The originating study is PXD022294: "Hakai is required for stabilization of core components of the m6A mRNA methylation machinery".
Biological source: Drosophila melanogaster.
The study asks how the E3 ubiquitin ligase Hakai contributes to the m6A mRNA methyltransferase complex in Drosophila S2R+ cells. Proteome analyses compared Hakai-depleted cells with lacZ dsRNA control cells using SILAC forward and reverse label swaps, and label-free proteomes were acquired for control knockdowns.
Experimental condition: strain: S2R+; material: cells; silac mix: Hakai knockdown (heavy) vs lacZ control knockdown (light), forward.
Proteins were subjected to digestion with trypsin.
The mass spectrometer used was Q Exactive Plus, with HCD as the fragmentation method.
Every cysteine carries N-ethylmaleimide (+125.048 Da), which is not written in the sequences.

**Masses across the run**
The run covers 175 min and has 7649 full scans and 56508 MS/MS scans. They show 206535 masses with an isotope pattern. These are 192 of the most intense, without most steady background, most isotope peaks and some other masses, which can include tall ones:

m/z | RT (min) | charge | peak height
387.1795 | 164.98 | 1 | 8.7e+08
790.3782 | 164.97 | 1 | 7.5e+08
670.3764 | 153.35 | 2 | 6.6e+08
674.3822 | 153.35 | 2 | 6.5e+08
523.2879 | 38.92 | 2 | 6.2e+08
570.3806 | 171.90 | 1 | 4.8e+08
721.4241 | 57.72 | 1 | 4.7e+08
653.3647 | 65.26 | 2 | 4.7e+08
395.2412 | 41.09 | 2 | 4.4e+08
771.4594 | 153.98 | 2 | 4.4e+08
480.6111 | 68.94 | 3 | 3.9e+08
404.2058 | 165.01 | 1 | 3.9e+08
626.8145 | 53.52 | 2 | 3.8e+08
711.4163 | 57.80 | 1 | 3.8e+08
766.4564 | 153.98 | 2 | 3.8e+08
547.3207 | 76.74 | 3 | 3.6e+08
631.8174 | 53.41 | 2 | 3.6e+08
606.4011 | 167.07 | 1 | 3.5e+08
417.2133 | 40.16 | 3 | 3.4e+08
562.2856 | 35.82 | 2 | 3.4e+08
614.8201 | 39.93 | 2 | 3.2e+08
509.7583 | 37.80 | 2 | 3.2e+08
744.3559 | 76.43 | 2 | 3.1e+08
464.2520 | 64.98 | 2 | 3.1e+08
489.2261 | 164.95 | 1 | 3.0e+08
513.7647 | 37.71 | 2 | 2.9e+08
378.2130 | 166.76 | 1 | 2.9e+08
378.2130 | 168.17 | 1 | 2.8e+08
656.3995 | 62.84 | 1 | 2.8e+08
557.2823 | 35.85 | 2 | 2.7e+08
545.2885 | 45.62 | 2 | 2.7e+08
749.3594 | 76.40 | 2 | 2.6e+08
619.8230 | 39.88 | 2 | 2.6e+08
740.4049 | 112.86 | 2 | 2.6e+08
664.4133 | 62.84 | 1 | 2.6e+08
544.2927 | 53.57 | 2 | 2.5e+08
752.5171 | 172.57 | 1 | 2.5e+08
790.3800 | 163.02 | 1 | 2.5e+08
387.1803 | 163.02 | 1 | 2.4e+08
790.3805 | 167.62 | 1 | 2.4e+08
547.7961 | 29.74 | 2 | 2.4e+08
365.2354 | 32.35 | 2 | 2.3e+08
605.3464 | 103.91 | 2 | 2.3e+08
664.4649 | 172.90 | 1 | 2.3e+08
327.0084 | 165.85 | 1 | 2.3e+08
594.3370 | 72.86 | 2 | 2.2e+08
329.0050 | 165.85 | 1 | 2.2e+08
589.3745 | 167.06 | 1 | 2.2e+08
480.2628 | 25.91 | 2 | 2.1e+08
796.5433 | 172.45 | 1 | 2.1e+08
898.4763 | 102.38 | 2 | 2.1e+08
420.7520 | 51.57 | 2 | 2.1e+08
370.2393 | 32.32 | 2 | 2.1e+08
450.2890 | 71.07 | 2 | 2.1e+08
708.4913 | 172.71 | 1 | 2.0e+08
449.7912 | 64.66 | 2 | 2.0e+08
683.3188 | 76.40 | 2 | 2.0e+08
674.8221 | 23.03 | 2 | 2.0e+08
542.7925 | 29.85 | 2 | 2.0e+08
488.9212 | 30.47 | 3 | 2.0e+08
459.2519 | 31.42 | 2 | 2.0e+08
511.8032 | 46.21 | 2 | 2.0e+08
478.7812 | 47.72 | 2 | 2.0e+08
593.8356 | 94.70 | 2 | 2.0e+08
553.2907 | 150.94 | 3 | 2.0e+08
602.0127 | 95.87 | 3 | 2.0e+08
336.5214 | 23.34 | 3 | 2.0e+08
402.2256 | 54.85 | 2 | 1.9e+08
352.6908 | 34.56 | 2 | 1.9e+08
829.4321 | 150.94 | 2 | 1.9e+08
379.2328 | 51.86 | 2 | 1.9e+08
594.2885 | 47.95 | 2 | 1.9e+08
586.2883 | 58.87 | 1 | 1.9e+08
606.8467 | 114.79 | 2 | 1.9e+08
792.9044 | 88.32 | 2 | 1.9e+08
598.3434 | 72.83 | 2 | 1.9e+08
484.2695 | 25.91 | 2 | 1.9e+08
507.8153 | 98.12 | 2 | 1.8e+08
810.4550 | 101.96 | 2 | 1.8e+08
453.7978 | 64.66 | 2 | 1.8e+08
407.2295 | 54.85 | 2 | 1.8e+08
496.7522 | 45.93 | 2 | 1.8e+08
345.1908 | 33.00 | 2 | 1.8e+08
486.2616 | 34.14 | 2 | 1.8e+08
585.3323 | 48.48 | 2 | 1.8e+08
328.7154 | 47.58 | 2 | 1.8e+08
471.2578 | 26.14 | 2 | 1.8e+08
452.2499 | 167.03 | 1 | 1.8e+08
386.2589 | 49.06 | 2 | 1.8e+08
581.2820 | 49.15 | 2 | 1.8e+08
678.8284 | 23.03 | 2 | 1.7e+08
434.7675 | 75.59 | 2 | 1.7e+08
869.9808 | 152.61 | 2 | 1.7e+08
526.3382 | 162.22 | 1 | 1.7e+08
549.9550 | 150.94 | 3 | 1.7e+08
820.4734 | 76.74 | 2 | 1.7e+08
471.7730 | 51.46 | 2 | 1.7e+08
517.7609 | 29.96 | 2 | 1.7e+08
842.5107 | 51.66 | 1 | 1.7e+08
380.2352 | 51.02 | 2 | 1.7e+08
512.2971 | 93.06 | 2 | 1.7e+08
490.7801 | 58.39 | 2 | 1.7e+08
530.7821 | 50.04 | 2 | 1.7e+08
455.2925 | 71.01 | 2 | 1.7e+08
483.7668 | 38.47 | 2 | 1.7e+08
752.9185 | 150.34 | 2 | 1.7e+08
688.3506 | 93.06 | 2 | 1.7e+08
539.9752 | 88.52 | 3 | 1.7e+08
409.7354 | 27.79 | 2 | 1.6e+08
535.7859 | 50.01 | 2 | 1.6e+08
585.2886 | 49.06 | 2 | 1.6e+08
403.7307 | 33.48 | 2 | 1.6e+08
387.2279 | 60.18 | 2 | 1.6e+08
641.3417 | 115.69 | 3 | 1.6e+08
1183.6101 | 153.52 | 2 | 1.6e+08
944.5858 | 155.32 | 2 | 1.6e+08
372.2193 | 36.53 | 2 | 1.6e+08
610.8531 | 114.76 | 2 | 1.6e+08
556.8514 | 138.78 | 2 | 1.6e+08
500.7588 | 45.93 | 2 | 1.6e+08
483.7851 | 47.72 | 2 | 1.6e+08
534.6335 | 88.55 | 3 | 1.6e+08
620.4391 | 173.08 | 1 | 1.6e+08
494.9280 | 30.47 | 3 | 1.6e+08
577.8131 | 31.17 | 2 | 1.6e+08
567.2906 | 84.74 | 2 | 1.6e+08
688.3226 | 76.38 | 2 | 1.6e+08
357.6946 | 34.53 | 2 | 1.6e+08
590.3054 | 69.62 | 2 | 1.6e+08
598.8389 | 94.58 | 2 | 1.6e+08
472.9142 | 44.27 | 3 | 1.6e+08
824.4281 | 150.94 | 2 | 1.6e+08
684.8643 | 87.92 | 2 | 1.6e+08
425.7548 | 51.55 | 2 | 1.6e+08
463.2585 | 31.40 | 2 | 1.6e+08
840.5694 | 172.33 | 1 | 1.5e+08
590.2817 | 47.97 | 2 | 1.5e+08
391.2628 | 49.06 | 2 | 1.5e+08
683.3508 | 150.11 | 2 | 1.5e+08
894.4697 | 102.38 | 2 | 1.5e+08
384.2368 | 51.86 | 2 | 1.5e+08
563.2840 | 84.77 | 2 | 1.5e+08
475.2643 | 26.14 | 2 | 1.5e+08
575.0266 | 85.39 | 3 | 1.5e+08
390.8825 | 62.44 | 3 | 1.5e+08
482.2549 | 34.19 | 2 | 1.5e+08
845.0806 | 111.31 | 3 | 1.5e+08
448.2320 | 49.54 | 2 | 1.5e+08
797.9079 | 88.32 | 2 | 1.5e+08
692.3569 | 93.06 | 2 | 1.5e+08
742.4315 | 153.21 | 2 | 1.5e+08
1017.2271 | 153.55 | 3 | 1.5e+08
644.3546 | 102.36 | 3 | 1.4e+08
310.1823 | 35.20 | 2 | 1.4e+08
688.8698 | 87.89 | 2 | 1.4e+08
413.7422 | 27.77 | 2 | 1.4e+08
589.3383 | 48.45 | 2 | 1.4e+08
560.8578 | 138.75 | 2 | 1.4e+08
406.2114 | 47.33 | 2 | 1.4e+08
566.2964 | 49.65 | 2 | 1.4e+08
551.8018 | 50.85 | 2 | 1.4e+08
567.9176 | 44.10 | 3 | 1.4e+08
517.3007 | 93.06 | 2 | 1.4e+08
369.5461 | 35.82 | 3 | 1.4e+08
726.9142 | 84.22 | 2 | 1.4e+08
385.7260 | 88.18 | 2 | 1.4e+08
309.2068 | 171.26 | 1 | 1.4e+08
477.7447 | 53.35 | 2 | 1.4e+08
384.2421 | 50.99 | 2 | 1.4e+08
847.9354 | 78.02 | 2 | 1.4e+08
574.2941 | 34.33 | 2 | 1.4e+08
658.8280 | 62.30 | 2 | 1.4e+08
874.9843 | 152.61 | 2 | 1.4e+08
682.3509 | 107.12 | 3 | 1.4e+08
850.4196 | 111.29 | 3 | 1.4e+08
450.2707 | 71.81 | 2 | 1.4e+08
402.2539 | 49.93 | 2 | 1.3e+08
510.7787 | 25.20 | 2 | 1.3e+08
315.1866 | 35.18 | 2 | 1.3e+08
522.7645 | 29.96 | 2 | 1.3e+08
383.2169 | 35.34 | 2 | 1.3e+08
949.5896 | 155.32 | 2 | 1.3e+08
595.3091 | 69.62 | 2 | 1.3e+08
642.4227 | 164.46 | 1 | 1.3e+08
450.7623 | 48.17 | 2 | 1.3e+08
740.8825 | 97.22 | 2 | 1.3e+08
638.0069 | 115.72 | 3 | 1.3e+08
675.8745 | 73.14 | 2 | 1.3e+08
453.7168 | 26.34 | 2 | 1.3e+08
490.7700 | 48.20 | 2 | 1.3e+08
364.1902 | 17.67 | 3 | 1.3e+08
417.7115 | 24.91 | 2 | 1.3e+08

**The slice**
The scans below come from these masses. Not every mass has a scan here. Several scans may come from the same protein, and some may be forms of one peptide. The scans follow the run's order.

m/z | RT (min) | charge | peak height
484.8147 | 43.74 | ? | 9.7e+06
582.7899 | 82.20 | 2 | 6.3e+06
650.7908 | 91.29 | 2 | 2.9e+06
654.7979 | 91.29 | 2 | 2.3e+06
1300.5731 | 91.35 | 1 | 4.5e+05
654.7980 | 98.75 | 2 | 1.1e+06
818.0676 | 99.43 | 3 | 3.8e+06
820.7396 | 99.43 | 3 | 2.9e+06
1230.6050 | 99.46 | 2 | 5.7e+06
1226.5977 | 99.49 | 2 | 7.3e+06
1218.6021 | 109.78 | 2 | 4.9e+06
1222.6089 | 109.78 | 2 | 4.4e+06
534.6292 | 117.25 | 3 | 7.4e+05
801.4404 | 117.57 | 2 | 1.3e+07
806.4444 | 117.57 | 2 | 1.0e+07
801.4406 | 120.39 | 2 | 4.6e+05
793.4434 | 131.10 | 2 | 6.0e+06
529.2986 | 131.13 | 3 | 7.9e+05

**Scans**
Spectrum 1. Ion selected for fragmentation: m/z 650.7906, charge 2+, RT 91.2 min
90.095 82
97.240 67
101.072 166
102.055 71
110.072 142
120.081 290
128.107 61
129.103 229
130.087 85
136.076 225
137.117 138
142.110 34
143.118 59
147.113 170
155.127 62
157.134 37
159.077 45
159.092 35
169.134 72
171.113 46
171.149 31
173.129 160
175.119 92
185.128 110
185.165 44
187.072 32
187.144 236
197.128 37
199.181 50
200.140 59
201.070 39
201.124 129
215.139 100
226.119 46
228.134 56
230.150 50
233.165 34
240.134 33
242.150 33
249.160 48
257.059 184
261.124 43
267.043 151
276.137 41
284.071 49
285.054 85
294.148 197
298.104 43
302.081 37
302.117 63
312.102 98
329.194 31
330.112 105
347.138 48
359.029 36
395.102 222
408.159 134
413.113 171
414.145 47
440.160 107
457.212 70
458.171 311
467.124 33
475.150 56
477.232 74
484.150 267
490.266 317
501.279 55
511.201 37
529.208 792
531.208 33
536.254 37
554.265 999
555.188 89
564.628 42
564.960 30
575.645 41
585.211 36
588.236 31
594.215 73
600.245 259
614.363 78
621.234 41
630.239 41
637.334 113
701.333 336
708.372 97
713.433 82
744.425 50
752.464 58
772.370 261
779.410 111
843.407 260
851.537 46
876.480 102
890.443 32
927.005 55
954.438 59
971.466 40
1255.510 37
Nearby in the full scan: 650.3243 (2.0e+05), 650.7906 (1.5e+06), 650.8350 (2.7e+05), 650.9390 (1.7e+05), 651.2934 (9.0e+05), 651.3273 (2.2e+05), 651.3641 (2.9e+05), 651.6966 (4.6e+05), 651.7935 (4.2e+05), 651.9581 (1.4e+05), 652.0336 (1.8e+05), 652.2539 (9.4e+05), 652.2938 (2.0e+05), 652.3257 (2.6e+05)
Peak identities: y1 +K 147.113 | y2 +M[Oxidation] 294.148 | y3 +Y 457.212 | y4 +P 554.265 | y5 +F 701.333 | y6 +A 772.370 | y7 +A 843.407 | y8 +Q 971.466 | b2 +CT 330.112 | b3 +Q 458.171 | b4 +A 529.208 | b5 +A 600.245 | y1-H2O 129.103 | y1-NH3 130.087 | y2-CH4SO 230.150 | y2-H2O 276.137 | y4-CH4SO 490.266 | y4-H2O 536.254 | y5-CH4SO 637.334 | y6-CH4SO 708.372 | y7-CH4SO 779.410 | y8-NH3 954.438 | b2-H2O 312.102 | b3-H2O 440.160 | b4-H2O 511.201 | a1 201.070 | a2 302.117 | internal-PY 261.124 | internal-PYM[Oxidation] 408.159 | imm(Q) 101.072 | imm(F) 120.081 | imm(Y) 136.076
Best hit: CTQAAFPYM[Oxidation]K
Confidence: confident
Source protein: Peroxisomal multifunctional enzyme type 2 (Mfe2, Q9VXJ0)

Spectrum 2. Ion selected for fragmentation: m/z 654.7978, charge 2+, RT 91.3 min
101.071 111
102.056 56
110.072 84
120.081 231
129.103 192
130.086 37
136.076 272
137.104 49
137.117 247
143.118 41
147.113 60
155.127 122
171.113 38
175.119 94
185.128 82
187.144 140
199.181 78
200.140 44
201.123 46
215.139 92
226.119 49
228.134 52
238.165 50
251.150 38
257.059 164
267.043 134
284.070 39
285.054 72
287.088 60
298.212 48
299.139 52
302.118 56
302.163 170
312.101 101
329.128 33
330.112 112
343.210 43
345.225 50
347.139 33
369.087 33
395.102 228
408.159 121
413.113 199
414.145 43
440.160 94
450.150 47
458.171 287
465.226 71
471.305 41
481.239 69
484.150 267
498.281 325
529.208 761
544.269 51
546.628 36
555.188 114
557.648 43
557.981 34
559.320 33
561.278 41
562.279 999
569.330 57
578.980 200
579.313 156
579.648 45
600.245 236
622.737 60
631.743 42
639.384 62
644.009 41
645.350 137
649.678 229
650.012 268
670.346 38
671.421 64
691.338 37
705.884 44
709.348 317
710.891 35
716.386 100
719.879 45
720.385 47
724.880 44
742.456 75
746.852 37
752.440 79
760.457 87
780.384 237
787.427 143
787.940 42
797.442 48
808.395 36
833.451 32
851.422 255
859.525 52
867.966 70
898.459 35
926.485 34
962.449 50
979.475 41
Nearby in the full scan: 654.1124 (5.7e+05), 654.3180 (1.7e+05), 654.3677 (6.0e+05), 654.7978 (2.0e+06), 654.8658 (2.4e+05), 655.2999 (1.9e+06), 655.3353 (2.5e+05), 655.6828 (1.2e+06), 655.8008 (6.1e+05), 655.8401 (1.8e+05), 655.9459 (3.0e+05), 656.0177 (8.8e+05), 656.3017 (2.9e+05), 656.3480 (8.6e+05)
Relative to scan 1, the neutral mass is about 8.01 Da heavier. Shared peaks include scan 1's b2, b3, b4 and b5. Shifted by that mass: scan 1's y1 to 155.127, y2 to 302.163, y3 to 465.226, y4 to 562.279, y5 to 709.348.
Peak identities: y1 +K[Label:13C(6)15N(2)] 155.127 | y2 +M[Oxidation] 302.163 | y3 +Y 465.226 | y4 +P 562.279 | y5 +F 709.348 | y6 +A 780.384 | y7 +A 851.422 | y8 +Q 979.475 | b2 +CT 330.112 | b3 +Q 458.171 | b4 +A 529.208 | b5 +A 600.245 | y1-H2O 137.117 | y2-CH4SO 238.165 | y4-CH4SO 498.281 | y4-H2O 544.269 | y5-CH4SO 645.350 | y6-CH4SO 716.386 | y7-CH4SO 787.427 | y8-NH3 962.449 | b2-H2O 312.101 | b3-H2O 440.160 | a2 302.118 | internal-PYM[Oxidation] 408.159 | imm(Q) 101.071 | imm(F) 120.081 | imm(Y) 136.076
Best hit: CTQAAFPYM[Oxidation]K[Label:13C(6)15N(2)]
Confidence: confident
Source protein: Peroxisomal multifunctional enzyme type 2 (Mfe2, Q9VXJ0)

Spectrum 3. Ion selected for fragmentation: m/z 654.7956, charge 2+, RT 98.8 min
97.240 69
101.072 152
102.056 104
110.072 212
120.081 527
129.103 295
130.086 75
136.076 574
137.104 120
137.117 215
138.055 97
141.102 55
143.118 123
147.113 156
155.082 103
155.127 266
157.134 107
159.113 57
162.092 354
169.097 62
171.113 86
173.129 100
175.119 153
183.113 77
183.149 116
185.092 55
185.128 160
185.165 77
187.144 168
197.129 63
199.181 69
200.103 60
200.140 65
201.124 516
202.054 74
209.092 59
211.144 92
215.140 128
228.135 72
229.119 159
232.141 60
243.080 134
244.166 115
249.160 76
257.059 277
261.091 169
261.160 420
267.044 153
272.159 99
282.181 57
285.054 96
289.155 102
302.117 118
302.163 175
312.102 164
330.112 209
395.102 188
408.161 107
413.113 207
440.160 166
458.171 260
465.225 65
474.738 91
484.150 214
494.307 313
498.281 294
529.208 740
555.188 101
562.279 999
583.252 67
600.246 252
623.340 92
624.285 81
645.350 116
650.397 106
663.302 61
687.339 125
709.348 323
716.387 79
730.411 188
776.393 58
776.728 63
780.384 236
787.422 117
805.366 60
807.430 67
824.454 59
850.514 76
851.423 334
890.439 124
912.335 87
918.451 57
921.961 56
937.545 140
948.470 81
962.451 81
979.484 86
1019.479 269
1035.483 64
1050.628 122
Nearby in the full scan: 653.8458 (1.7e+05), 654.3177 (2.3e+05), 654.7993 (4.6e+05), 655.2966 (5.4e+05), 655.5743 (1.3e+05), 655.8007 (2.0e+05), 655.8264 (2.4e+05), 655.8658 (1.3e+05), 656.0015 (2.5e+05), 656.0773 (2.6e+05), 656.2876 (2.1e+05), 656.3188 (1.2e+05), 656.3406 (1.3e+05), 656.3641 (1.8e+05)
The same precursor as scan 2, but 8 min later. Shared peaks include that scan's y1, y2, y3, y4, y5, y6, y7 and y8.
Peak identities: y1 +K[Label:13C(6)15N(2)] 155.127 | y2 +M[Oxidation] 302.163 | y3 +Y 465.225 | y4 +P 562.279 | y5 +F 709.348 | y6 +A 780.384 | y7 +A 851.423 | y8 +Q 979.484 | b2 +CT 330.112 | b3 +Q 458.171 | b4 +A 529.208 | b5 +A 600.246 | y1-H2O 137.117 | y4-CH4SO 498.281 | y5-CH4SO 645.350 | y6-CH4SO 716.387 | y7-CH4SO 787.422 | y8-NH3 962.451 | b2-H2O 312.102 | b3-H2O 440.160 | a2 302.117 | internal-PYM[Oxidation] 408.161 | imm(Q) 101.072 | imm(F) 120.081 | imm(Y) 136.076
Best hit: CTQAAFPYM[Oxidation]K[Label:13C(6)15N(2)]
Confidence: confident
Source protein: Peroxisomal multifunctional enzyme type 2 (Mfe2, Q9VXJ0)

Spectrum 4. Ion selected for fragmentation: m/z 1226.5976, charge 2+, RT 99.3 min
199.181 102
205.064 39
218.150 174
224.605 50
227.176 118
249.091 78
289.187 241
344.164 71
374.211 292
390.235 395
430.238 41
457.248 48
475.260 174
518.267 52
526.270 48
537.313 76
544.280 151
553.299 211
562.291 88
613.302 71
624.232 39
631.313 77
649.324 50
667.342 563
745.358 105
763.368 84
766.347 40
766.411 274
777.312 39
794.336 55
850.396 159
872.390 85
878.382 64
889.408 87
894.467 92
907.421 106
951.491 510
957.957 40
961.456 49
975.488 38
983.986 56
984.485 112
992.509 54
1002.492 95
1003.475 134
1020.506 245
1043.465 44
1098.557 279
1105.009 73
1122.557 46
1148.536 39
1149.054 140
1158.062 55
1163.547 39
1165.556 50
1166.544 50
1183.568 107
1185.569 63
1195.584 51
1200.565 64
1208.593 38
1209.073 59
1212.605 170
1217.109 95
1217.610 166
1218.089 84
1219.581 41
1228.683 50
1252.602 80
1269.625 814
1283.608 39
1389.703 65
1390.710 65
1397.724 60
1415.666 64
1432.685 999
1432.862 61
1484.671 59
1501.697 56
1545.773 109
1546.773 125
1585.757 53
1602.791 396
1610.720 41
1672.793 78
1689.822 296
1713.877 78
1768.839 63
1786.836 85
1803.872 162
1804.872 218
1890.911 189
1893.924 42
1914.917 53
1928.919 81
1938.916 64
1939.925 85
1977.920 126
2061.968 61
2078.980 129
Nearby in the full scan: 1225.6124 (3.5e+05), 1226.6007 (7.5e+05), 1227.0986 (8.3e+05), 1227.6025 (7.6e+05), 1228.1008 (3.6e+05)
Peak identities: y2 +AK 218.150 | y3 +A 289.187 | y4 +T 390.235 | y5 +Y 553.299 | y6 +N 667.342 | y7 +V 766.411 | y8 +Q 894.467 | y9 +G 951.491 | y10 +F 1098.557 | y11 +N 1212.605 | y12 +G 1269.625 | y13 +Y 1432.685 | y14 +I 1545.773 | y15 +G 1602.791 | y16 +S 1689.822 | y17 +N 1803.872 | y18 +S 1890.911 | y19 +S 1977.920 | y20 +T 2078.980 | b2 +II 227.176 | b3 +M[Oxidation] 374.211 | b4 +T 475.260 | b5 +S 562.291 | b6 +S 649.324 | b7 +N 763.368 | b8 +S 850.396 | b9 +G 907.421 | b10 +I 1020.506 | b11 +Y 1183.568 | b14 +GNF 1501.697 | y11-NH3 1195.584 | y12-NH3 1252.602 | y13-NH3 1415.666 | y15-NH3 1585.757 | y16-NH3 1672.793 | y17-NH3 1786.836 | y20-NH3 2061.968 | b4-H2O 457.248 | b5-H2O 544.280 | b6-H2O 631.313 | b7-H2O 745.358 | b9-H2O 889.408 | b10-H2O 1002.492 | b10-NH3 1003.475 | b11-H2O 1165.556 | b11-NH3 1166.544 | b14-NH3 1484.671 | a2 199.181 | a10 992.509 | p-NH3^2+ 1218.089 | internal-M[Oxidation]T 249.091 | y14 iso1 1546.773 | y17 iso1 1804.872
Best hit: IIM[Oxidation]TSSNSGIYGNFGQVNYTAAK
Confidence: confident
Source protein: Peroxisomal multifunctional enzyme type 2 (Mfe2, Q9VXJ0)

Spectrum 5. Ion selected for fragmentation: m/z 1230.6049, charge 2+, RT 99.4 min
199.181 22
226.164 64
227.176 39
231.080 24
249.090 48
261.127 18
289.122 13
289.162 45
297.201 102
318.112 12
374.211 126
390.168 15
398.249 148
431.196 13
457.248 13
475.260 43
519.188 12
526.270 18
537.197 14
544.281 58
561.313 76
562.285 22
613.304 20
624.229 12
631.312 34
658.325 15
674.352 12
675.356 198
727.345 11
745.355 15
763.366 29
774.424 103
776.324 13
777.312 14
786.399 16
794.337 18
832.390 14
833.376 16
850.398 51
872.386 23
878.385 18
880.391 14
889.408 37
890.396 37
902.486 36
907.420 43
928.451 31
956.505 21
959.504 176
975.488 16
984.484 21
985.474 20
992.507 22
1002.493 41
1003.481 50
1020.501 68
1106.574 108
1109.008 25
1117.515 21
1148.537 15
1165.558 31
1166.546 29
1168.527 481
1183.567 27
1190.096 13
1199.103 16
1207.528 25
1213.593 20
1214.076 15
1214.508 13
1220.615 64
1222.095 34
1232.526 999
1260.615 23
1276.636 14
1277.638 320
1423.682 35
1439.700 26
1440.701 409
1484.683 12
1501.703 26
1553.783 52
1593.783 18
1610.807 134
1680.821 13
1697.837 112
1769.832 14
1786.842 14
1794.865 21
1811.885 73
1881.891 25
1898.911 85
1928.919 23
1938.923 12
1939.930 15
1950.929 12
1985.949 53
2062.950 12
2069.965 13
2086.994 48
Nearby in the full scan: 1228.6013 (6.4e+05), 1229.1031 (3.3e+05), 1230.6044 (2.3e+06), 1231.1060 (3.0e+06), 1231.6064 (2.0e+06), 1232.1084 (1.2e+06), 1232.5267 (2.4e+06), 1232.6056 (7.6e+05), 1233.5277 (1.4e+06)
Compared with scan 4, the neutral mass is about 8.01 Da heavier. Shared peaks include scan 4's b4, b5, b7, b8, b9, b10, b11 and b14. Shifted by that mass: that scan's y2 to 226.164, y3 to 297.201, y4 to 398.249, y5 to 561.313, y6 to 675.356.
Peak identities: y2 +AK[Label:13C(6)15N(2)] 226.164 | y3 +A 297.201 | y4 +T 398.249 | y5 +Y 561.313 | y6 +N 675.356 | y7 +V 774.424 | y8 +Q 902.486 | y9 +G 959.504 | y10 +F 1106.574 | y11 +N 1220.615 | y12 +G 1277.638 | y13 +Y 1440.701 | y14 +I 1553.783 | y15 +G 1610.807 | y16 +S 1697.837 | y17 +N 1811.885 | y18 +S 1898.911 | y19 +S 1985.949 | y20 +T 2086.994 | y21^2+ +M[Oxidation] 1117.515 | b2 +II 227.176 | b3 +M[Oxidation] 374.211 | b4 +T 475.260 | b5 +S 562.285 | b7 +SN 763.366 | b8 +S 850.398 | b9 +G 907.420 | b10 +I 1020.501 | b11 +Y 1183.567 | b14 +GNF 1501.703 | b19 2062.950 | y6-NH3 658.325 | y12-NH3 1260.615 | y13-NH3 1423.682 | y15-NH3 1593.783 | y16-NH3 1680.821 | y17-NH3 1794.865 | y20-NH3 2069.965 | y21-NH3^2+ 1109.008 | b4-H2O 457.248 | b5-H2O 544.281 | b6-H2O 631.312 | b7-H2O 745.355 | b8-CH4SO 786.399 | b8-H2O 832.390 | b8-NH3 833.376 | b9-H2O 889.408 | b9-NH3 890.396 | b10-CH4SO 956.505 | b10-H2O 1002.493 | b10-NH3 1003.481 | b11-H2O 1165.558 | b11-NH3 1166.546 | b14-NH3 1484.683 | b18-H2O 1881.891 | a2 199.181 | a10 992.507 | p-NH3^2+ 1222.095 | internal-M[Oxidation]T-H2O 231.080 | internal-M[Oxidation]T 249.090 | internal-IM[Oxidation] 261.127
Best hit: IIM[Oxidation]TSSNSGIYGNFGQVNYTAAK[Label:13C(6)15N(2)]
Confidence: confident
Source protein: Peroxisomal multifunctional enzyme type 2 (Mfe2, Q9VXJ0)

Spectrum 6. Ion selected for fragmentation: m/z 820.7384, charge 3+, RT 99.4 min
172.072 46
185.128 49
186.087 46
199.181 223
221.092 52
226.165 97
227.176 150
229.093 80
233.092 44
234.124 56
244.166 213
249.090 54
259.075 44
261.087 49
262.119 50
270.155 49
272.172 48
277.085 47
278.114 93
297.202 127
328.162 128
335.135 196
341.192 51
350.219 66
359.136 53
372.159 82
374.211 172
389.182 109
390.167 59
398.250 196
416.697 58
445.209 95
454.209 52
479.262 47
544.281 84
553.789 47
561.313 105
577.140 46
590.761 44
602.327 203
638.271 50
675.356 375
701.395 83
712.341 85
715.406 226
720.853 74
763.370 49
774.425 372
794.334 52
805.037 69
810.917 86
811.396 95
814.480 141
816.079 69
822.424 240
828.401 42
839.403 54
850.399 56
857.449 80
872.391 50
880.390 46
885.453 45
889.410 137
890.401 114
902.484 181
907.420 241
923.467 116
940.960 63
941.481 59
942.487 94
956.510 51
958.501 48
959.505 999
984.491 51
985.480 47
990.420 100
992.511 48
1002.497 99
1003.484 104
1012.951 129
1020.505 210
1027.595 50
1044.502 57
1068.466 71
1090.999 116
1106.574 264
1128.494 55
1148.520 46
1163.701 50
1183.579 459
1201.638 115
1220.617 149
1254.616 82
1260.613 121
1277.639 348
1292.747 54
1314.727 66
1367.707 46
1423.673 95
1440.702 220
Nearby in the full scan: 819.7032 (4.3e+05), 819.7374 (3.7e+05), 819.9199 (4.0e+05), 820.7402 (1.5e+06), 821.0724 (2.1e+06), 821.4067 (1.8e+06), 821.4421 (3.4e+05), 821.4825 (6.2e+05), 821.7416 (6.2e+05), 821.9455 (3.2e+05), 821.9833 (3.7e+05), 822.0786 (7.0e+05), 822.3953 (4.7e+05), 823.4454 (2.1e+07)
The same neutral mass as scan 5, at another charge and at about the same time. Shared peaks include that scan's y6, y7, y8, y9, y10, y11, y12 and y13.
Peak identities: y2 +AK[Label:13C(6)15N(2)] 226.165 | y3 +A 297.202 | y4 +T 398.250 | y5 +Y 561.313 | y6 +N 675.356 | y7 +V 774.425 | y8 +Q 902.484 | y9 +G 959.505 | y10 +F 1106.574 | y10^2+ 553.789 | y11 +N 1220.617 | y12 +G 1277.639 | y13 +Y 1440.702 | y13^2+ 720.853 | b2 +II 227.176 | b3 +M[Oxidation] 374.211 | b7 763.370 | b8 +S 850.399 | b9 +G 907.420 | b10 +I 1020.505 | y8-NH3 885.453 | y9-NH3 942.487 | y12-NH3 1260.613 | y13-NH3 1423.673 | y13-NH3^2+ 712.341 | y18-H2O^2+ 940.960 | b5-H2O 544.281 | b9-H2O 889.410 | b9-NH3 890.401 | b10-CH4SO 956.510 | b10-H2O 1002.497 | b10-NH3 1003.484 | a2 199.181 | a10 992.511 | internal-GN 172.072 | internal-GQ 186.087 | internal-YG 221.092 | internal-NF-CO 234.124 | internal-M[Oxidation]T 249.090 | internal-NF 262.119 | internal-NY 278.114 | internal-YGN 335.135
Best hit: IIM[Oxidation]TSSNSGIYGNFGQVNYTAAK[Label:13C(6)15N(2)]
Confidence: confident
Source protein: Peroxisomal multifunctional enzyme type 2 (Mfe2, Q9VXJ0)

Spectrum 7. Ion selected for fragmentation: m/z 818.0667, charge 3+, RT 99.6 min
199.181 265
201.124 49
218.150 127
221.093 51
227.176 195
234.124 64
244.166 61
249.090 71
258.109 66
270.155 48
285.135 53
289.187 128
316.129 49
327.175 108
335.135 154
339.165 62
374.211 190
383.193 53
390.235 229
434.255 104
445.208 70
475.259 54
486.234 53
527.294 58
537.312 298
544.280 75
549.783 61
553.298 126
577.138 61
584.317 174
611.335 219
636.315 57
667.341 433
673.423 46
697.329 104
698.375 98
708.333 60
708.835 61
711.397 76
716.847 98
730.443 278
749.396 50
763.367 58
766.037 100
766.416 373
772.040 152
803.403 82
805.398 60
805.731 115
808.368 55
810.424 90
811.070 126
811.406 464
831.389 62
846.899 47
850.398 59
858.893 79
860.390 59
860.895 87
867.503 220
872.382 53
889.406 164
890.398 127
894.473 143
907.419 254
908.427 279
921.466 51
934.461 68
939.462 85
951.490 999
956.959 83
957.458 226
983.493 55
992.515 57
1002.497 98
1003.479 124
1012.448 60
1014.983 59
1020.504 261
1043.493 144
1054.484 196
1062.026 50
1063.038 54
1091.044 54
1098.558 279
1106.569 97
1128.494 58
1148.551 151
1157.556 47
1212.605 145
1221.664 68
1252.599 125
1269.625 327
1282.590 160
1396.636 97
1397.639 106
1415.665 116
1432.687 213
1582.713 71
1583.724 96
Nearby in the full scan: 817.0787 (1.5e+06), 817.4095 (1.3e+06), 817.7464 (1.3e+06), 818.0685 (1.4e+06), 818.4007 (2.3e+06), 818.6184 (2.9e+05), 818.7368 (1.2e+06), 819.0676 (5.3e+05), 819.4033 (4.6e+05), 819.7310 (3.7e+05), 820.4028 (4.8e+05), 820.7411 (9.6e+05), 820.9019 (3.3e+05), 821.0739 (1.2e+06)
The same neutral mass as scan 4, at another charge and at about the same time. Shared peaks include that scan's y6, y7, y8, y9, y10, y11, y12 and y13.
Peak identities: y2 +AK 218.150 | y3 +A 289.187 | y4 +T 390.235 | y5 +Y 553.298 | y6 +N 667.341 | y7 +V 766.416 | y8 +Q 894.473 | y9 +G 951.490 | y10 +F 1098.558 | y10^2+ 549.783 | y11 +N 1212.605 | y12 +G 1269.625 | y13 +Y 1432.687 | y13^2+ 716.847 | b2 +II 227.176 | b3 +M[Oxidation] 374.211 | b4 +T 475.259 | b7 +SSN 763.367 | b8 +S 850.398 | b9 +G 907.419 | b10 +I 1020.504 | y2-NH3 201.124 | y9-NH3 934.461 | y12-NH3 1252.599 | y13-NH3 1415.665 | y13-NH3^2+ 708.333 | b5-H2O 544.280 | b9-H2O 889.406 | b9-NH3 890.398 | b10-H2O 1002.497 | b10-NH3 1003.479 | a2 199.181 | a10 992.515 | internal-YG 221.093 | internal-M[Oxidation]T 249.090 | internal-YGN 335.135 | y13-NH3^2+ iso1 708.835 | b9 iso1 908.427
Best hit: IIM[Oxidation]TSSNSGIYGNFGQVNYTAAK
Confidence: confident
Source protein: Peroxisomal multifunctional enzyme type 2 (Mfe2, Q9VXJ0)

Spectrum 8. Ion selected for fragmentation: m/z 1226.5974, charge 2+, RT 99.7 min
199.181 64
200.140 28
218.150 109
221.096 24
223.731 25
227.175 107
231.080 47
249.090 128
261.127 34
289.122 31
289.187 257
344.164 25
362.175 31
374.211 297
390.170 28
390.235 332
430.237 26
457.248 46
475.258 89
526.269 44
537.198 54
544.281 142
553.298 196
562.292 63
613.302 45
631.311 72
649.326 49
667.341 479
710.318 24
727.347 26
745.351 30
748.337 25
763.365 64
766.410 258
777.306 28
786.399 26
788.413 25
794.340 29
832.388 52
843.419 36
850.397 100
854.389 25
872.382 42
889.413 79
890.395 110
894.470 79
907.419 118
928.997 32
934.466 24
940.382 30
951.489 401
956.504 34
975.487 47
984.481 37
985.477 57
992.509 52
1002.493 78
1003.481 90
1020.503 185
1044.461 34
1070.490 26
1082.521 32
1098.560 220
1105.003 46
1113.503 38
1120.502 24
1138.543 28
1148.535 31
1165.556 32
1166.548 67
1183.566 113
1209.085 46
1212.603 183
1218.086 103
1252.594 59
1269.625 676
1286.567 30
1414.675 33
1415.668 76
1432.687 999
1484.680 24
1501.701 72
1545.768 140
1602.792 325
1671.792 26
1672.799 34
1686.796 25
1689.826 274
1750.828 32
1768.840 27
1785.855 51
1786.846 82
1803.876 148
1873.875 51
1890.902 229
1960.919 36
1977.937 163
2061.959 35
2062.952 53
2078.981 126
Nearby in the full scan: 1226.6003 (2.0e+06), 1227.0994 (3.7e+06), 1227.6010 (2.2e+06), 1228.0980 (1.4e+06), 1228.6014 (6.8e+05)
Same precursor as scan 4 and at about the same time. The peaks in common include scan 4's y13, y14, y15, y16, y17, y18, y19 and y20.
Peak identities: y2 +AK 218.150 | y3 +A 289.187 | y4 +T 390.235 | y5 +Y 553.298 | y6 +N 667.341 | y7 +V 766.410 | y8 +Q 894.470 | y9 +G 951.489 | y10 +F 1098.560 | y11 +N 1212.603 | y12 +G 1269.625 | y13 +Y 1432.687 | y14 +I 1545.768 | y15 +G 1602.792 | y16 +S 1689.826 | y17 +N 1803.876 | y18 +S 1890.902 | y19 +S 1977.937 | y20 +T 2078.981 | y21^2+ +M[Oxidation] 1113.503 | b2 +II 227.175 | b3 +M[Oxidation] 374.211 | b4 +T 475.258 | b5 +S 562.292 | b6 +S 649.326 | b7 +N 763.365 | b8 +S 850.397 | b9 +G 907.419 | b10 +I 1020.503 | b11 +Y 1183.566 | b14 +GNF 1501.701 | b17 +GQV 1785.855 | b19 +NY 2062.952 | y2-H2O 200.140 | y9-NH3 934.466 | y12-NH3 1252.594 | y13-H2O 1414.675 | y13-NH3 1415.668 | y16-NH3 1672.799 | y17-NH3 1786.846 | y18-NH3 1873.875 | y19-NH3 1960.919 | y20-NH3 2061.959 | y21-NH3^2+ 1105.003 | b4-H2O 457.248 | b5-H2O 544.281 | b6-H2O 631.311 | b7-H2O 745.351 | b8-CH4SO 786.399 | b8-H2O 832.388 | b9-CH4SO 843.419 | b9-H2O 889.413 | b9-NH3 890.395 | b10-CH4SO 956.504 | b10-H2O 1002.493 | b10-NH3 1003.481 | b11-H2O 1165.556 | b11-NH3 1166.548 | b14-NH3 1484.680 | a2 199.181 | a10 992.509 | p-NH3^2+ 1218.086 | internal-M[Oxidation]T-CO 221.096 | internal-M[Oxidation]T-H2O 231.080 | internal-M[Oxidation]T 249.090 | internal-IM[Oxidation] 261.127 | internal-IM[Oxidation]T-H2O 344.164 | internal-IM[Oxidation]T 362.175
Best hit: IIM[Oxidation]TSSNSGIYGNFGQVNYTAAK
Confidence: confident
Source protein: Peroxisomal multifunctional enzyme type 2 (Mfe2, Q9VXJ0)

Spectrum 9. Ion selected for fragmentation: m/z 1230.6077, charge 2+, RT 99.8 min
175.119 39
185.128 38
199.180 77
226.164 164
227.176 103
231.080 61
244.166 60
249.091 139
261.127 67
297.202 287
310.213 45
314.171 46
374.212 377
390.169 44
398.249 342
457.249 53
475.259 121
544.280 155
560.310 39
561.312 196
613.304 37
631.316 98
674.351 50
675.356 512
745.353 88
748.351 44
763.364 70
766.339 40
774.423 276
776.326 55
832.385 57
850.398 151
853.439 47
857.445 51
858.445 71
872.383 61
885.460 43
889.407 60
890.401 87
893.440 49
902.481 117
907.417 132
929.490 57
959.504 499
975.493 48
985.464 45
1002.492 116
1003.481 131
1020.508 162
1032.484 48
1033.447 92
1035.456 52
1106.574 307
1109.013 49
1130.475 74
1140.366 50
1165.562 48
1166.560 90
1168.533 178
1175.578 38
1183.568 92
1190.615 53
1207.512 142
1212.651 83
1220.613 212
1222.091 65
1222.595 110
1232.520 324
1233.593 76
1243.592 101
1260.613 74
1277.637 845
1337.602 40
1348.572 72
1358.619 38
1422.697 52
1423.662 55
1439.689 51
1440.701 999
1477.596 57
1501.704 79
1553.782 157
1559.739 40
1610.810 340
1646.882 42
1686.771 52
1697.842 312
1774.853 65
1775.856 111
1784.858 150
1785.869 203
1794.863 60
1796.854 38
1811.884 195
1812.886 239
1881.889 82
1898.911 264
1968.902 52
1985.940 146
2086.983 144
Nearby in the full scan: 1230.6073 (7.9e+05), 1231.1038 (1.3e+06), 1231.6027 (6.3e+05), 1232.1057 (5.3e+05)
The same precursor as scan 5 and at about the same time. The peaks in common include that scan's y13, y14, y15, y16, y17, y18, y19 and y20.
Peak identities: y2 +AK[Label:13C(6)15N(2)] 226.164 | y3 +A 297.202 | y4 +T 398.249 | y5 +Y 561.312 | y6 +N 675.356 | y7 +V 774.423 | y8 +Q 902.481 | y9 +G 959.504 | y10 +F 1106.574 | y11 +N 1220.613 | y12 +G 1277.637 | y13 +Y 1440.701 | y14 +I 1553.782 | y15 +G 1610.810 | y16 +S 1697.842 | y17 +N 1811.884 | y18 +S 1898.911 | y19 +S 1985.940 | y20 +T 2086.983 | b2 +II 227.176 | b3 +M[Oxidation] 374.212 | b4 +T 475.259 | b7 +SSN 763.364 | b8 +S 850.398 | b9 +G 907.417 | b10 +I 1020.508 | b11 +Y 1183.568 | b14 +GNF 1501.704 | b16 +GQ 1686.771 | y8-NH3 885.460 | y12-NH3 1260.613 | y13-H2O 1422.697 | y13-NH3 1423.662 | y17-NH3 1794.863 | y19-NH3 1968.902 | y21-NH3^2+ 1109.013 | b3-CH4SO 310.213 | b4-H2O 457.249 | b5-H2O 544.280 | b6-H2O 631.316 | b7-H2O 745.353 | b8-H2O 832.385 | b9-H2O 889.407 | b9-NH3 890.401 | b10-H2O 1002.492 | b10-NH3 1003.481 | b11-H2O 1165.562 | b13-NH3 1337.602 | b18-H2O 1881.889 | a2 199.180 | p-NH3^2+ 1222.091 | internal-M[Oxidation]T-H2O 231.080 | internal-M[Oxidation]T 249.091 | internal-IM[Oxidation] 261.127 | p-NH3^2+ iso1 1222.595 | y17 iso1 1812.886
Best hit: IIM[Oxidation]TSSNSGIYGNFGQVNYTAAK[Label:13C(6)15N(2)]
Confidence: confident
Source protein: Peroxisomal multifunctional enzyme type 2 (Mfe2, Q9VXJ0)

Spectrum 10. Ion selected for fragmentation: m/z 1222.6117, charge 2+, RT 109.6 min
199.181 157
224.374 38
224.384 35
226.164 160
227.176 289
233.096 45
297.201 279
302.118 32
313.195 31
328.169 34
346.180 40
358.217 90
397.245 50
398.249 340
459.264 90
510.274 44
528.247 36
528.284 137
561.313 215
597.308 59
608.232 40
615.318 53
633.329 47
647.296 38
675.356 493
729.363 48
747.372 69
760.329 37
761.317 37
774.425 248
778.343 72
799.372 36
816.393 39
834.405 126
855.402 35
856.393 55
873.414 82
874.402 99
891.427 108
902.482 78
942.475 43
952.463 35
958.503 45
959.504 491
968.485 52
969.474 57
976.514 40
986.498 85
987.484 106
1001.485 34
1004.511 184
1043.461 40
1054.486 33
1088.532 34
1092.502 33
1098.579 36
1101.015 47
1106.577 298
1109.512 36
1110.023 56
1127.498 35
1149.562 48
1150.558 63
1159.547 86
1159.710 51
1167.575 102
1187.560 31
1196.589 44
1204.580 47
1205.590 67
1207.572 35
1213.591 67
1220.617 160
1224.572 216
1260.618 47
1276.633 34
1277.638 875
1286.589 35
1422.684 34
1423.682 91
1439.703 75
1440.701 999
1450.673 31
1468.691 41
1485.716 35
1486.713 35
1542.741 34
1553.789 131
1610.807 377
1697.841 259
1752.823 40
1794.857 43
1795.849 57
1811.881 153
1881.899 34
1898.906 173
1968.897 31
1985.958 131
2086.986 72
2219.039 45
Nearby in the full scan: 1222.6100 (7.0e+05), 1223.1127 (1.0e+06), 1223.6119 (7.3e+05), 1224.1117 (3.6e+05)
Relative to scan 6, this peptide measures about 15.98 Da lighter. Recurring here: that scan's y6, y7, y8, y9, y10, y11, y12 and y13. Moved by the same mass: scan 6's b3 to 358.217, b7 to 747.372, b8 to 834.405, b9 to 891.427, b10 to 1004.511.
Peak identities: y2 +AK[Label:13C(6)15N(2)] 226.164 | y3 +A 297.201 | y4 +T 398.249 | y5 +Y 561.313 | y6 +N 675.356 | y7 +V 774.425 | y8 +Q 902.482 | y9 +G 959.504 | y10 +F 1106.577 | y11 +N 1220.617 | y12 +G 1277.638 | y13 +Y 1440.701 | y14 +I 1553.789 | y15 +G 1610.807 | y16 +S 1697.841 | y17 +N 1811.881 | y18 +S 1898.906 | y19 +S 1985.958 | y20 +T 2086.986 | y21^2+ +M 1109.512 | b2 +II 227.176 | b3 +M 358.217 | b4 +T 459.264 | b6 +SS 633.329 | b7 +N 747.372 | b8 +S 834.405 | b9 +G 891.427 | b10 +I 1004.511 | b11 +Y 1167.575 | b14 +GNF 1485.716 | b15 +G 1542.741 | b21 2219.039 | y9-NH3 942.475 | y12-NH3 1260.618 | y13-H2O 1422.684 | y13-NH3 1423.682 | y17-NH3 1794.857 | y18-NH3 1881.899 | y21-NH3^2+ 1101.015 | b5-H2O 528.284 | b6-H2O 615.318 | b7-H2O 729.363 | b8-H2O 816.393 | b9-H2O 873.414 | b9-NH3 874.402 | b10-H2O 986.498 | b10-NH3 987.484 | b11-H2O 1149.562 | b12-NH3 1207.572 | b14-NH3 1468.691 | b17-NH3 1752.823 | a2 199.181 | a10 976.514 | p-H2O^2+ 1213.591 | internal-MT 233.096 | internal-IMT-H2O 328.169 | internal-IMT 346.180 | y21^2+ iso1 1110.023 | b11-H2O iso1 1150.558 | b14 iso1 1486.713 | y17-NH3 iso1 1795.849
Best hit: IIMTSSNSGIYGNFGQVNYTAAK[Label:13C(6)15N(2)]
Confidence: confident
Source protein: Peroxisomal multifunctional enzyme type 2 (Mfe2, Q9VXJ0)

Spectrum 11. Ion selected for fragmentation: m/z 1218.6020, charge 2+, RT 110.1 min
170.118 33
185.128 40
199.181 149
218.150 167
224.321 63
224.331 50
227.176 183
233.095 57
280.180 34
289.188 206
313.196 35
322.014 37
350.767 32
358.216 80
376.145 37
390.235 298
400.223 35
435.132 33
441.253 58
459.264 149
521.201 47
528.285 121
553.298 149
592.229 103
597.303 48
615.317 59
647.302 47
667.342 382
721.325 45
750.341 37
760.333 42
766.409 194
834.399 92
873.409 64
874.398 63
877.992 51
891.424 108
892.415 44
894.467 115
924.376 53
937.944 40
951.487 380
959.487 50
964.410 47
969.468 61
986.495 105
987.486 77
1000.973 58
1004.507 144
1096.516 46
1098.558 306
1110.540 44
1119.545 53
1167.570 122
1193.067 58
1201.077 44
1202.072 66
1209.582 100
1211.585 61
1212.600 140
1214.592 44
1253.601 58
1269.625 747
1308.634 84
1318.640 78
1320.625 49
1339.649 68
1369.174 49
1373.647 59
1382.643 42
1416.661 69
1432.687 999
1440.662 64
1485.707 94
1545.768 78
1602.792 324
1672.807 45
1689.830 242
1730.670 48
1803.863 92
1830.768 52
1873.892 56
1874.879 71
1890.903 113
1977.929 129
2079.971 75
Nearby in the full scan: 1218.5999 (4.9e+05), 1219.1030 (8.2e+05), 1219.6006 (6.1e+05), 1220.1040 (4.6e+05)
Compared with scan 10, this peptide measures about 8.02 Da lighter. Recurring here: scan 10's b2, b3, b4, b8, b9, b10, b11 and b14. Shifted by that mass: scan 10's y2 to 218.150, y3 to 289.188, y4 to 390.235, y5 to 553.298, y6 to 667.342.
Peak identities: y2 +AK 218.150 | y3 +A 289.188 | y4 +T 390.235 | y5 +Y 553.298 | y6 +N 667.342 | y7 +V 766.409 | y8 +Q 894.467 | y9 +G 951.487 | y10 +F 1098.558 | y11 +N 1212.600 | y12 +G 1269.625 | y13 +Y 1432.687 | y14 +I 1545.768 | y15 +G 1602.792 | y16 +S 1689.830 | y17 +N 1803.863 | y18 +S 1890.903 | y19 +S 1977.929 | b2 +II 227.176 | b3 +M 358.216 | b4 +T 459.264 | b8 834.399 | b9 +G 891.424 | b10 +I 1004.507 | b11 +Y 1167.570 | b14 +GNF 1485.707 | y16-NH3 1672.807 | y21-H2O^2+ 1096.516 | b4-H2O 441.253 | b5-H2O 528.285 | b6-H2O 615.317 | b9-H2O 873.409 | b9-NH3 874.398 | b10-H2O 986.495 | b10-NH3 987.486 | b13-H2O 1320.625 | a2 199.181 | p-H2O^2+ 1209.582 | internal-MT 233.095 | internal-SSNS 376.145
Best hit: IIMTSSNSGIYGNFGQVNYTAAK
Confidence: confident
Source protein: Peroxisomal multifunctional enzyme type 2 (Mfe2, Q9VXJ0)

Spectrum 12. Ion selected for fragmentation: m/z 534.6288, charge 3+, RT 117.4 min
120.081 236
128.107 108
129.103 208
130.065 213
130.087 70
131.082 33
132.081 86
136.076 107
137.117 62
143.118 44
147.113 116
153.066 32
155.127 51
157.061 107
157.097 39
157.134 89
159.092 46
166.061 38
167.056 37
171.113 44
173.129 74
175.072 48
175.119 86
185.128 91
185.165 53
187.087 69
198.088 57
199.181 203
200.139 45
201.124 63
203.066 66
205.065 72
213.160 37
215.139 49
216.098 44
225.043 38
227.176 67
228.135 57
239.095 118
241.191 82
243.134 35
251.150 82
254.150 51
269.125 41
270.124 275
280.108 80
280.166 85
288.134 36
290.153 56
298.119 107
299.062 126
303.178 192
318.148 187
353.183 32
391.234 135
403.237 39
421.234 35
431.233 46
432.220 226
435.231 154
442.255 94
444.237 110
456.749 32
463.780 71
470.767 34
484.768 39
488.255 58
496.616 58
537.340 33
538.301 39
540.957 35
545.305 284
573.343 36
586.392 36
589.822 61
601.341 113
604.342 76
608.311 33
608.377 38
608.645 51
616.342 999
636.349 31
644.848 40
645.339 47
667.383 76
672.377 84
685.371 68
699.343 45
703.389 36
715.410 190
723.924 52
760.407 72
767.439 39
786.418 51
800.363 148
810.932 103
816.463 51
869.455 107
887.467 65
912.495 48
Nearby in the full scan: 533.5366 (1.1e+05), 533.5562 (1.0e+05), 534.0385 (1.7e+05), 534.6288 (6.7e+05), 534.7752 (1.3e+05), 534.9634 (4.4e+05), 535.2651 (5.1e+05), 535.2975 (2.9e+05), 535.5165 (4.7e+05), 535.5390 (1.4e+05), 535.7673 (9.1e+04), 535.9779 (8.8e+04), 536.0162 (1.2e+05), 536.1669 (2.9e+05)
Peak identities: y1 +R 175.119 | y3 +GA 303.178 | y4 +E 432.220 | y5 +I 545.305 | y6 +A 616.342 | y7 +V 715.410 | y8 +T 816.463 | b2 +M[Oxidation]G 205.065 | b3 +L 318.148 | b4 +I 431.233 | b5 +G 488.255 | b6 +L 601.341 | b7 +A 672.377 | b8 +N 786.418 | b9 +T 887.467 | y9-H2O 912.495 | y9-H2O^2+ 456.749 | b3-CH4SO 254.150 | b6-CH4SO 537.340 | b7-CH4SO 608.377 | b9-H2O 869.455 | a3 290.153 | a4 403.237 | a6 573.343
Best hit: M[Oxidation]GLIGLANTVAIEGAR
Confidence: confident
Source protein: Peroxisomal multifunctional enzyme type 2 (Mfe2, Q9VXJ0)

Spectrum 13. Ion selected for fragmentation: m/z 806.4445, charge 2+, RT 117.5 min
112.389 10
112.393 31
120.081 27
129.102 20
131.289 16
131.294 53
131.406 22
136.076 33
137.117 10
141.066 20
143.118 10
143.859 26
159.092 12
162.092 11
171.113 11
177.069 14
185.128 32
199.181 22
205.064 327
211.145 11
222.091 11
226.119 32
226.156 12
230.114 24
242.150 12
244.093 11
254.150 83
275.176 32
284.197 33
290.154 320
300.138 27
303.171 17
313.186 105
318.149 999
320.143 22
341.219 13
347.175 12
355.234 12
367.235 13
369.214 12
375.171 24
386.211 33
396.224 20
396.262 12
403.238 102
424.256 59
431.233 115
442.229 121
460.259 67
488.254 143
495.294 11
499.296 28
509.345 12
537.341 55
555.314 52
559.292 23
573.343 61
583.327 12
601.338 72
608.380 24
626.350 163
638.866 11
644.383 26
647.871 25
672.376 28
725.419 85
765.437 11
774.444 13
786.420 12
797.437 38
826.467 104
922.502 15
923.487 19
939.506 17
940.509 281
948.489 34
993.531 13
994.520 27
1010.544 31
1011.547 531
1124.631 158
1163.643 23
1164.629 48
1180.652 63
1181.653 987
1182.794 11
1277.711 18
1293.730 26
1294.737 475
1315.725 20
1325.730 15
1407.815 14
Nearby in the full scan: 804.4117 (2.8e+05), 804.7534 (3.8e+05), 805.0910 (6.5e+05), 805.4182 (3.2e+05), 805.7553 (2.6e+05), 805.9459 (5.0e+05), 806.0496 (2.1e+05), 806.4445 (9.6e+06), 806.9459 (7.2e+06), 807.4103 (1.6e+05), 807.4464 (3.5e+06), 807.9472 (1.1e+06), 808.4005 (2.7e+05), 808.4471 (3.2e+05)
Compared with scan 12, the neutral mass is about 10.01 Da heavier. Shared peaks include that scan's b2, b3, b4, b5, b6, b7 and b8. Moved by the same mass: scan 12's y1 to 185.128, y3 to 313.186, y4 to 442.229, y5 to 555.314, y6 to 626.350.
Peak identities: y1 +R[Label:13C(6)15N(4)] 185.128 | y3 +GA 313.186 | y4 +E 442.229 | y5 +I 555.314 | y6 +A 626.350 | y7 +V 725.419 | y8 +T 826.467 | y9 +N 940.509 | y10 +A 1011.547 | y11 +L 1124.631 | y12 +G 1181.653 | y13 +I 1294.737 | y13^2+ 647.871 | y14 +L 1407.815 | b2 +M[Oxidation]G 205.064 | b3 +L 318.149 | b4 +I 431.233 | b5 +G 488.254 | b6 +L 601.338 | b7 +A 672.376 | b8 +N 786.420 | y9-H2O 922.502 | y9-NH3 923.487 | y10-H2O 993.531 | y10-NH3 994.520 | y12-H2O 1163.643 | y12-NH3 1164.629 | y13-NH3 1277.711 | y13-H2O^2+ 638.866 | b2-CH4SO 141.066 | b3-CH4SO 254.150 | b3-H2O 300.138 | b4-CH4SO 367.235 | b5-CH4SO 424.256 | b6-CH4SO 537.341 | b6-H2O 583.327 | b7-CH4SO 608.380 | a2 177.069 | a3 290.154 | a4 403.238 | a5 460.259 | a6 573.343 | a7 644.383 | p-CH4SO^2+ 774.444 | p-H2O^2+ 797.437 | internal-GL-CO 143.118 | internal-GL 171.113 | internal-GLA 242.150 | internal-GLI 284.197 | internal-GLIG 341.219 | internal-IGLA 355.234
Best hit: M[Oxidation]GLIGLANTVAIEGAR[Label:13C(6)15N(4)]
Confidence: confident
Source protein: Peroxisomal multifunctional enzyme type 2 (Mfe2, Q9VXJ0)

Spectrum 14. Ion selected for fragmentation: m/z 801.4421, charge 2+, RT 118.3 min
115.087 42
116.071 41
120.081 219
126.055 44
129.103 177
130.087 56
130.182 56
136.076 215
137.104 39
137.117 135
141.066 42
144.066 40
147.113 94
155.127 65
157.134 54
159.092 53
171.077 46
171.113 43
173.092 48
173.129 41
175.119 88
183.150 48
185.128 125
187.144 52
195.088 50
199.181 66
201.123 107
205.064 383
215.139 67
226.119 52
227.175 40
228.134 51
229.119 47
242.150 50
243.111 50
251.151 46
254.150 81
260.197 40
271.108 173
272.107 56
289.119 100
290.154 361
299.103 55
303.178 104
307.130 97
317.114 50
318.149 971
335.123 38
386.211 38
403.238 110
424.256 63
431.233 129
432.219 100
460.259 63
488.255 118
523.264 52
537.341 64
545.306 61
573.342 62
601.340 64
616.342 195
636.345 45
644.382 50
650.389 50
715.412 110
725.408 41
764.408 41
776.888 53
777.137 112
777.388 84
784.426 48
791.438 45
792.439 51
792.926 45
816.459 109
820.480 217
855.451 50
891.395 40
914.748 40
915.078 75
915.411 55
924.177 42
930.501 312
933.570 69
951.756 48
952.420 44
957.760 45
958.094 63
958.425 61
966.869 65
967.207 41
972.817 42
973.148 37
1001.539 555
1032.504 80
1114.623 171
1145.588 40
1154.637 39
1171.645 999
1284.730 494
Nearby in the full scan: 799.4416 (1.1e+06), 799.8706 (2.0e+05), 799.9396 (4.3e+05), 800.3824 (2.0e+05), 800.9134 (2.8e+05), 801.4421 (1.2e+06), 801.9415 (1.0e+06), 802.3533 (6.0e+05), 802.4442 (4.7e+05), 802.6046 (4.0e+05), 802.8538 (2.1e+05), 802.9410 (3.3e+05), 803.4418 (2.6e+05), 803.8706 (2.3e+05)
Same neutral mass as scan 12, in a different charge state. Shared peaks include that scan's b6, y1, y3, y4, y5, y6, y7 and y8.
Peak identities: y1 +R 175.119 | y3 +GA 303.178 | y4 +E 432.219 | y5 +I 545.306 | y6 +A 616.342 | y7 +V 715.412 | y8 +T 816.459 | y9 +N 930.501 | y10 +A 1001.539 | y11 +L 1114.623 | y12 +G 1171.645 | y13 +I 1284.730 | b2 +M[Oxidation]G 205.064 | b3 +L 318.149 | b4 +I 431.233 | b5 +G 488.255 | b6 +L 601.340 | b2-CH4SO 141.066 | b3-CH4SO 254.150 | b5-CH4SO 424.256 | b6-CH4SO 537.341 | a3 290.154 | a4 403.238 | a5 460.259 | a6 573.342 | p-H2O^2+ 792.439 | p-NH3^2+ 792.926 | internal-LA-CO 157.134 | internal-GL 171.113 | internal-TV-CO 173.129 | internal-LA 185.128 | internal-LI-CO 199.181 | internal-TV 201.123 | internal-LI 227.175 | internal-GLA 242.150
Best hit: M[Oxidation]GLIGLANTVAIEGAR
Confidence: confident
Source protein: Peroxisomal multifunctional enzyme type 2 (Mfe2, Q9VXJ0)

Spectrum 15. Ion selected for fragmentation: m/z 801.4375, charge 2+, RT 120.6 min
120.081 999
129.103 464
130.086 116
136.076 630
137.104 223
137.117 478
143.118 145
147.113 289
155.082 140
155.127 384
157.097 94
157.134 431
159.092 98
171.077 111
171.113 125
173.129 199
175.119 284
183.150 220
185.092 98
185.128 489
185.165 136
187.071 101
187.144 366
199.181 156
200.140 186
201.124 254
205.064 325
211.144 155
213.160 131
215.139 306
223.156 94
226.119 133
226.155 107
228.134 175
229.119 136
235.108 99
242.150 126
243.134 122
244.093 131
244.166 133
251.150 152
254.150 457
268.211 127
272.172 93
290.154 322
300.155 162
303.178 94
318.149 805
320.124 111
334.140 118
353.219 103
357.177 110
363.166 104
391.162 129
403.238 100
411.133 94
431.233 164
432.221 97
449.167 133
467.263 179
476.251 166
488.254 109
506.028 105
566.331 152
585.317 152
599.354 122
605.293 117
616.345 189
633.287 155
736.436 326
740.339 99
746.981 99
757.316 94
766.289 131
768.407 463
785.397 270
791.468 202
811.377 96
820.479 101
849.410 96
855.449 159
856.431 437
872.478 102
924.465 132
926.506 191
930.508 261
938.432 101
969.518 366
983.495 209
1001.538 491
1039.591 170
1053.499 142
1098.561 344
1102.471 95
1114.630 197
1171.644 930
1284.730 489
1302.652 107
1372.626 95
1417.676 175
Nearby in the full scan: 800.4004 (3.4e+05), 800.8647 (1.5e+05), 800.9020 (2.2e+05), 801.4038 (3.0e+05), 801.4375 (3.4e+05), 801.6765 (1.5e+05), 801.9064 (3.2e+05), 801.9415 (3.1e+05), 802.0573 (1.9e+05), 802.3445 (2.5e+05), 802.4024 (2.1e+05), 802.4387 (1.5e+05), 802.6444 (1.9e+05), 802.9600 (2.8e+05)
The same neutral mass as scan 12, at another charge, but 3 min later. The peaks in common include scan 12's b2, b3, b4, b5, y1, y3, y4 and y6.
Peak identities: y1 +R 175.119 | y3 +GA 303.178 | y4 +E 432.221 | y6 +AI 616.345 | y9 +NTV 930.508 | y10 +A 1001.538 | y11 +L 1114.630 | y12 +G 1171.644 | y13 +I 1284.730 | b2 +M[Oxidation]G 205.064 | b3 +L 318.149 | b4 +I 431.233 | b5 +G 488.254 | b3-CH4SO 254.150 | b8-H2O 768.407 | b10-NH3 969.518 | a3 290.154 | a4 403.238 | internal-GLA 242.150 | internal-IEG 300.155
Best hit: M[Oxidation]GLIGLANTVAIEGAR
Confidence: confident
Source protein: Peroxisomal multifunctional enzyme type 2 (Mfe2, Q9VXJ0)

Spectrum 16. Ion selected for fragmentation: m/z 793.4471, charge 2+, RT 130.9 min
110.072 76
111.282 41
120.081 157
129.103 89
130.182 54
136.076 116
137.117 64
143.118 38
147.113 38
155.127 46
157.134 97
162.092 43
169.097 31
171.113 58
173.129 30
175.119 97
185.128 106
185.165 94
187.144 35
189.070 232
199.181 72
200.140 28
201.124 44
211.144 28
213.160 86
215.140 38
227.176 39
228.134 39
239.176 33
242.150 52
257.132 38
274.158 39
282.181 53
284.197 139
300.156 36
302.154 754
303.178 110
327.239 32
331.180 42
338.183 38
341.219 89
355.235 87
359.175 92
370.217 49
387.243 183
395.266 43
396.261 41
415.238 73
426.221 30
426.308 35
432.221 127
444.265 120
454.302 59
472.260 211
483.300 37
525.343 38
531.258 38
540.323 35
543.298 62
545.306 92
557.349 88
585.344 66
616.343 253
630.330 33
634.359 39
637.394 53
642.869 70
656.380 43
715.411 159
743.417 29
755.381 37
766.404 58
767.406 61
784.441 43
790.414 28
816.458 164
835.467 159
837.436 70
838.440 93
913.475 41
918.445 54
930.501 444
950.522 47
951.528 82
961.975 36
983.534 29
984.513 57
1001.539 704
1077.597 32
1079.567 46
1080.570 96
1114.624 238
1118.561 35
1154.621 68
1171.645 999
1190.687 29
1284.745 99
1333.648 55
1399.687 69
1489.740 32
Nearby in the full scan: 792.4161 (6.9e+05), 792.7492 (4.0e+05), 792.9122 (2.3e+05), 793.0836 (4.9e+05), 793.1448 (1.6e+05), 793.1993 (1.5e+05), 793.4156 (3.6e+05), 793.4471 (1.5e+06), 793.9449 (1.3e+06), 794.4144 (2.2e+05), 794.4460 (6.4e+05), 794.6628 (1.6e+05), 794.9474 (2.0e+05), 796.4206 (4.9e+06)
Compared with scan 15, the neutral mass is about 15.98 Da lighter. Recurring here: scan 15's y1, y3, y4, y6, y9, y10, y11 and y12.
Peak identities: y1 +R 175.119 | y3 +GA 303.178 | y4 +E 432.221 | y5 +I 545.306 | y6 +A 616.343 | y7 +V 715.411 | y8 +T 816.458 | y9 +N 930.501 | y10 +A 1001.539 | y11 +L 1114.624 | y12 +G 1171.645 | y13^2+ +I 642.869 | b2 +MG 189.070 | b3 +L 302.154 | b4 +I 415.238 | b5 +G 472.260 | b6 +L 585.344 | b7 +A 656.380 | y9-NH3 913.475 | y10-H2O 983.534 | y10-NH3 984.513 | y12-NH3 1154.621 | y13-NH3^2+ 634.359 | a3 274.158 | a4 387.243 | a5 444.265 | a6 557.349 | p-H2O^2+ 784.441 | internal-GL-CO 143.118 | internal-LA-CO 157.134 | internal-GL 171.113 | internal-TV-CO 173.129 | internal-LA 185.128 | internal-LI-CO 199.181 | internal-TV 201.124 | internal-LI 227.176 | internal-GLA 242.150 | internal-GLI 284.197 | internal-IEG 300.156 | internal-GLIG 341.219 | internal-IGLA 355.235
Best hit: MGLIGLANTVAIEGAR
Confidence: probable
Source protein: Peroxisomal multifunctional enzyme type 2 (Mfe2, Q9VXJ0)

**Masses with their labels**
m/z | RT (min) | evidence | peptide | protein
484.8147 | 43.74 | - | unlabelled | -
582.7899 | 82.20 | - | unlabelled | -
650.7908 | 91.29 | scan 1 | CTQAAFPYM[Oxidation]K | Mfe2
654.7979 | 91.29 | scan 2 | CTQAAFPYM[Oxidation]K[Label:13C(6)15N(2)] | Mfe2
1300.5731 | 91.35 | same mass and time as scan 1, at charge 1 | CTQAAFPYM[Oxidation]K | Mfe2
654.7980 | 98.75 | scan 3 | CTQAAFPYM[Oxidation]K[Label:13C(6)15N(2)] | Mfe2
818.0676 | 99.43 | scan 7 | IIM[Oxidation]TSSNSGIYGNFGQVNYTAAK | Mfe2
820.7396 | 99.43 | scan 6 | IIM[Oxidation]TSSNSGIYGNFGQVNYTAAK[Label:13C(6)15N(2)] | Mfe2
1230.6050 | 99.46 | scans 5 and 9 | IIM[Oxidation]TSSNSGIYGNFGQVNYTAAK[Label:13C(6)15N(2)] | Mfe2
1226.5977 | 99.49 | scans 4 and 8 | IIM[Oxidation]TSSNSGIYGNFGQVNYTAAK | Mfe2
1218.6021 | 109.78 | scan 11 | IIMTSSNSGIYGNFGQVNYTAAK | Mfe2
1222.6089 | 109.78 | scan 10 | IIMTSSNSGIYGNFGQVNYTAAK[Label:13C(6)15N(2)] | Mfe2
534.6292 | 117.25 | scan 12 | M[Oxidation]GLIGLANTVAIEGAR | Mfe2
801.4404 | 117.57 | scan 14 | M[Oxidation]GLIGLANTVAIEGAR | Mfe2
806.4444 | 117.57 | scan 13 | M[Oxidation]GLIGLANTVAIEGAR[Label:13C(6)15N(4)] | Mfe2
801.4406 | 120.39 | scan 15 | M[Oxidation]GLIGLANTVAIEGAR | Mfe2
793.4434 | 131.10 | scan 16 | MGLIGLANTVAIEGAR | Mfe2
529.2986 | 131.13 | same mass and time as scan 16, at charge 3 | MGLIGLANTVAIEGAR | Mfe2

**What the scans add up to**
- Scans 1, 2, 3, 4, 5, 6, 7, 8, 9, 10, 11, 12, 13, 14, 15 and 16: 3 peptides of Peroxisomal multifunctional enzyme type 2 (Mfe2, Q9VXJ0). These scans cover residues 133-142 and 149-187 of its 598 residues.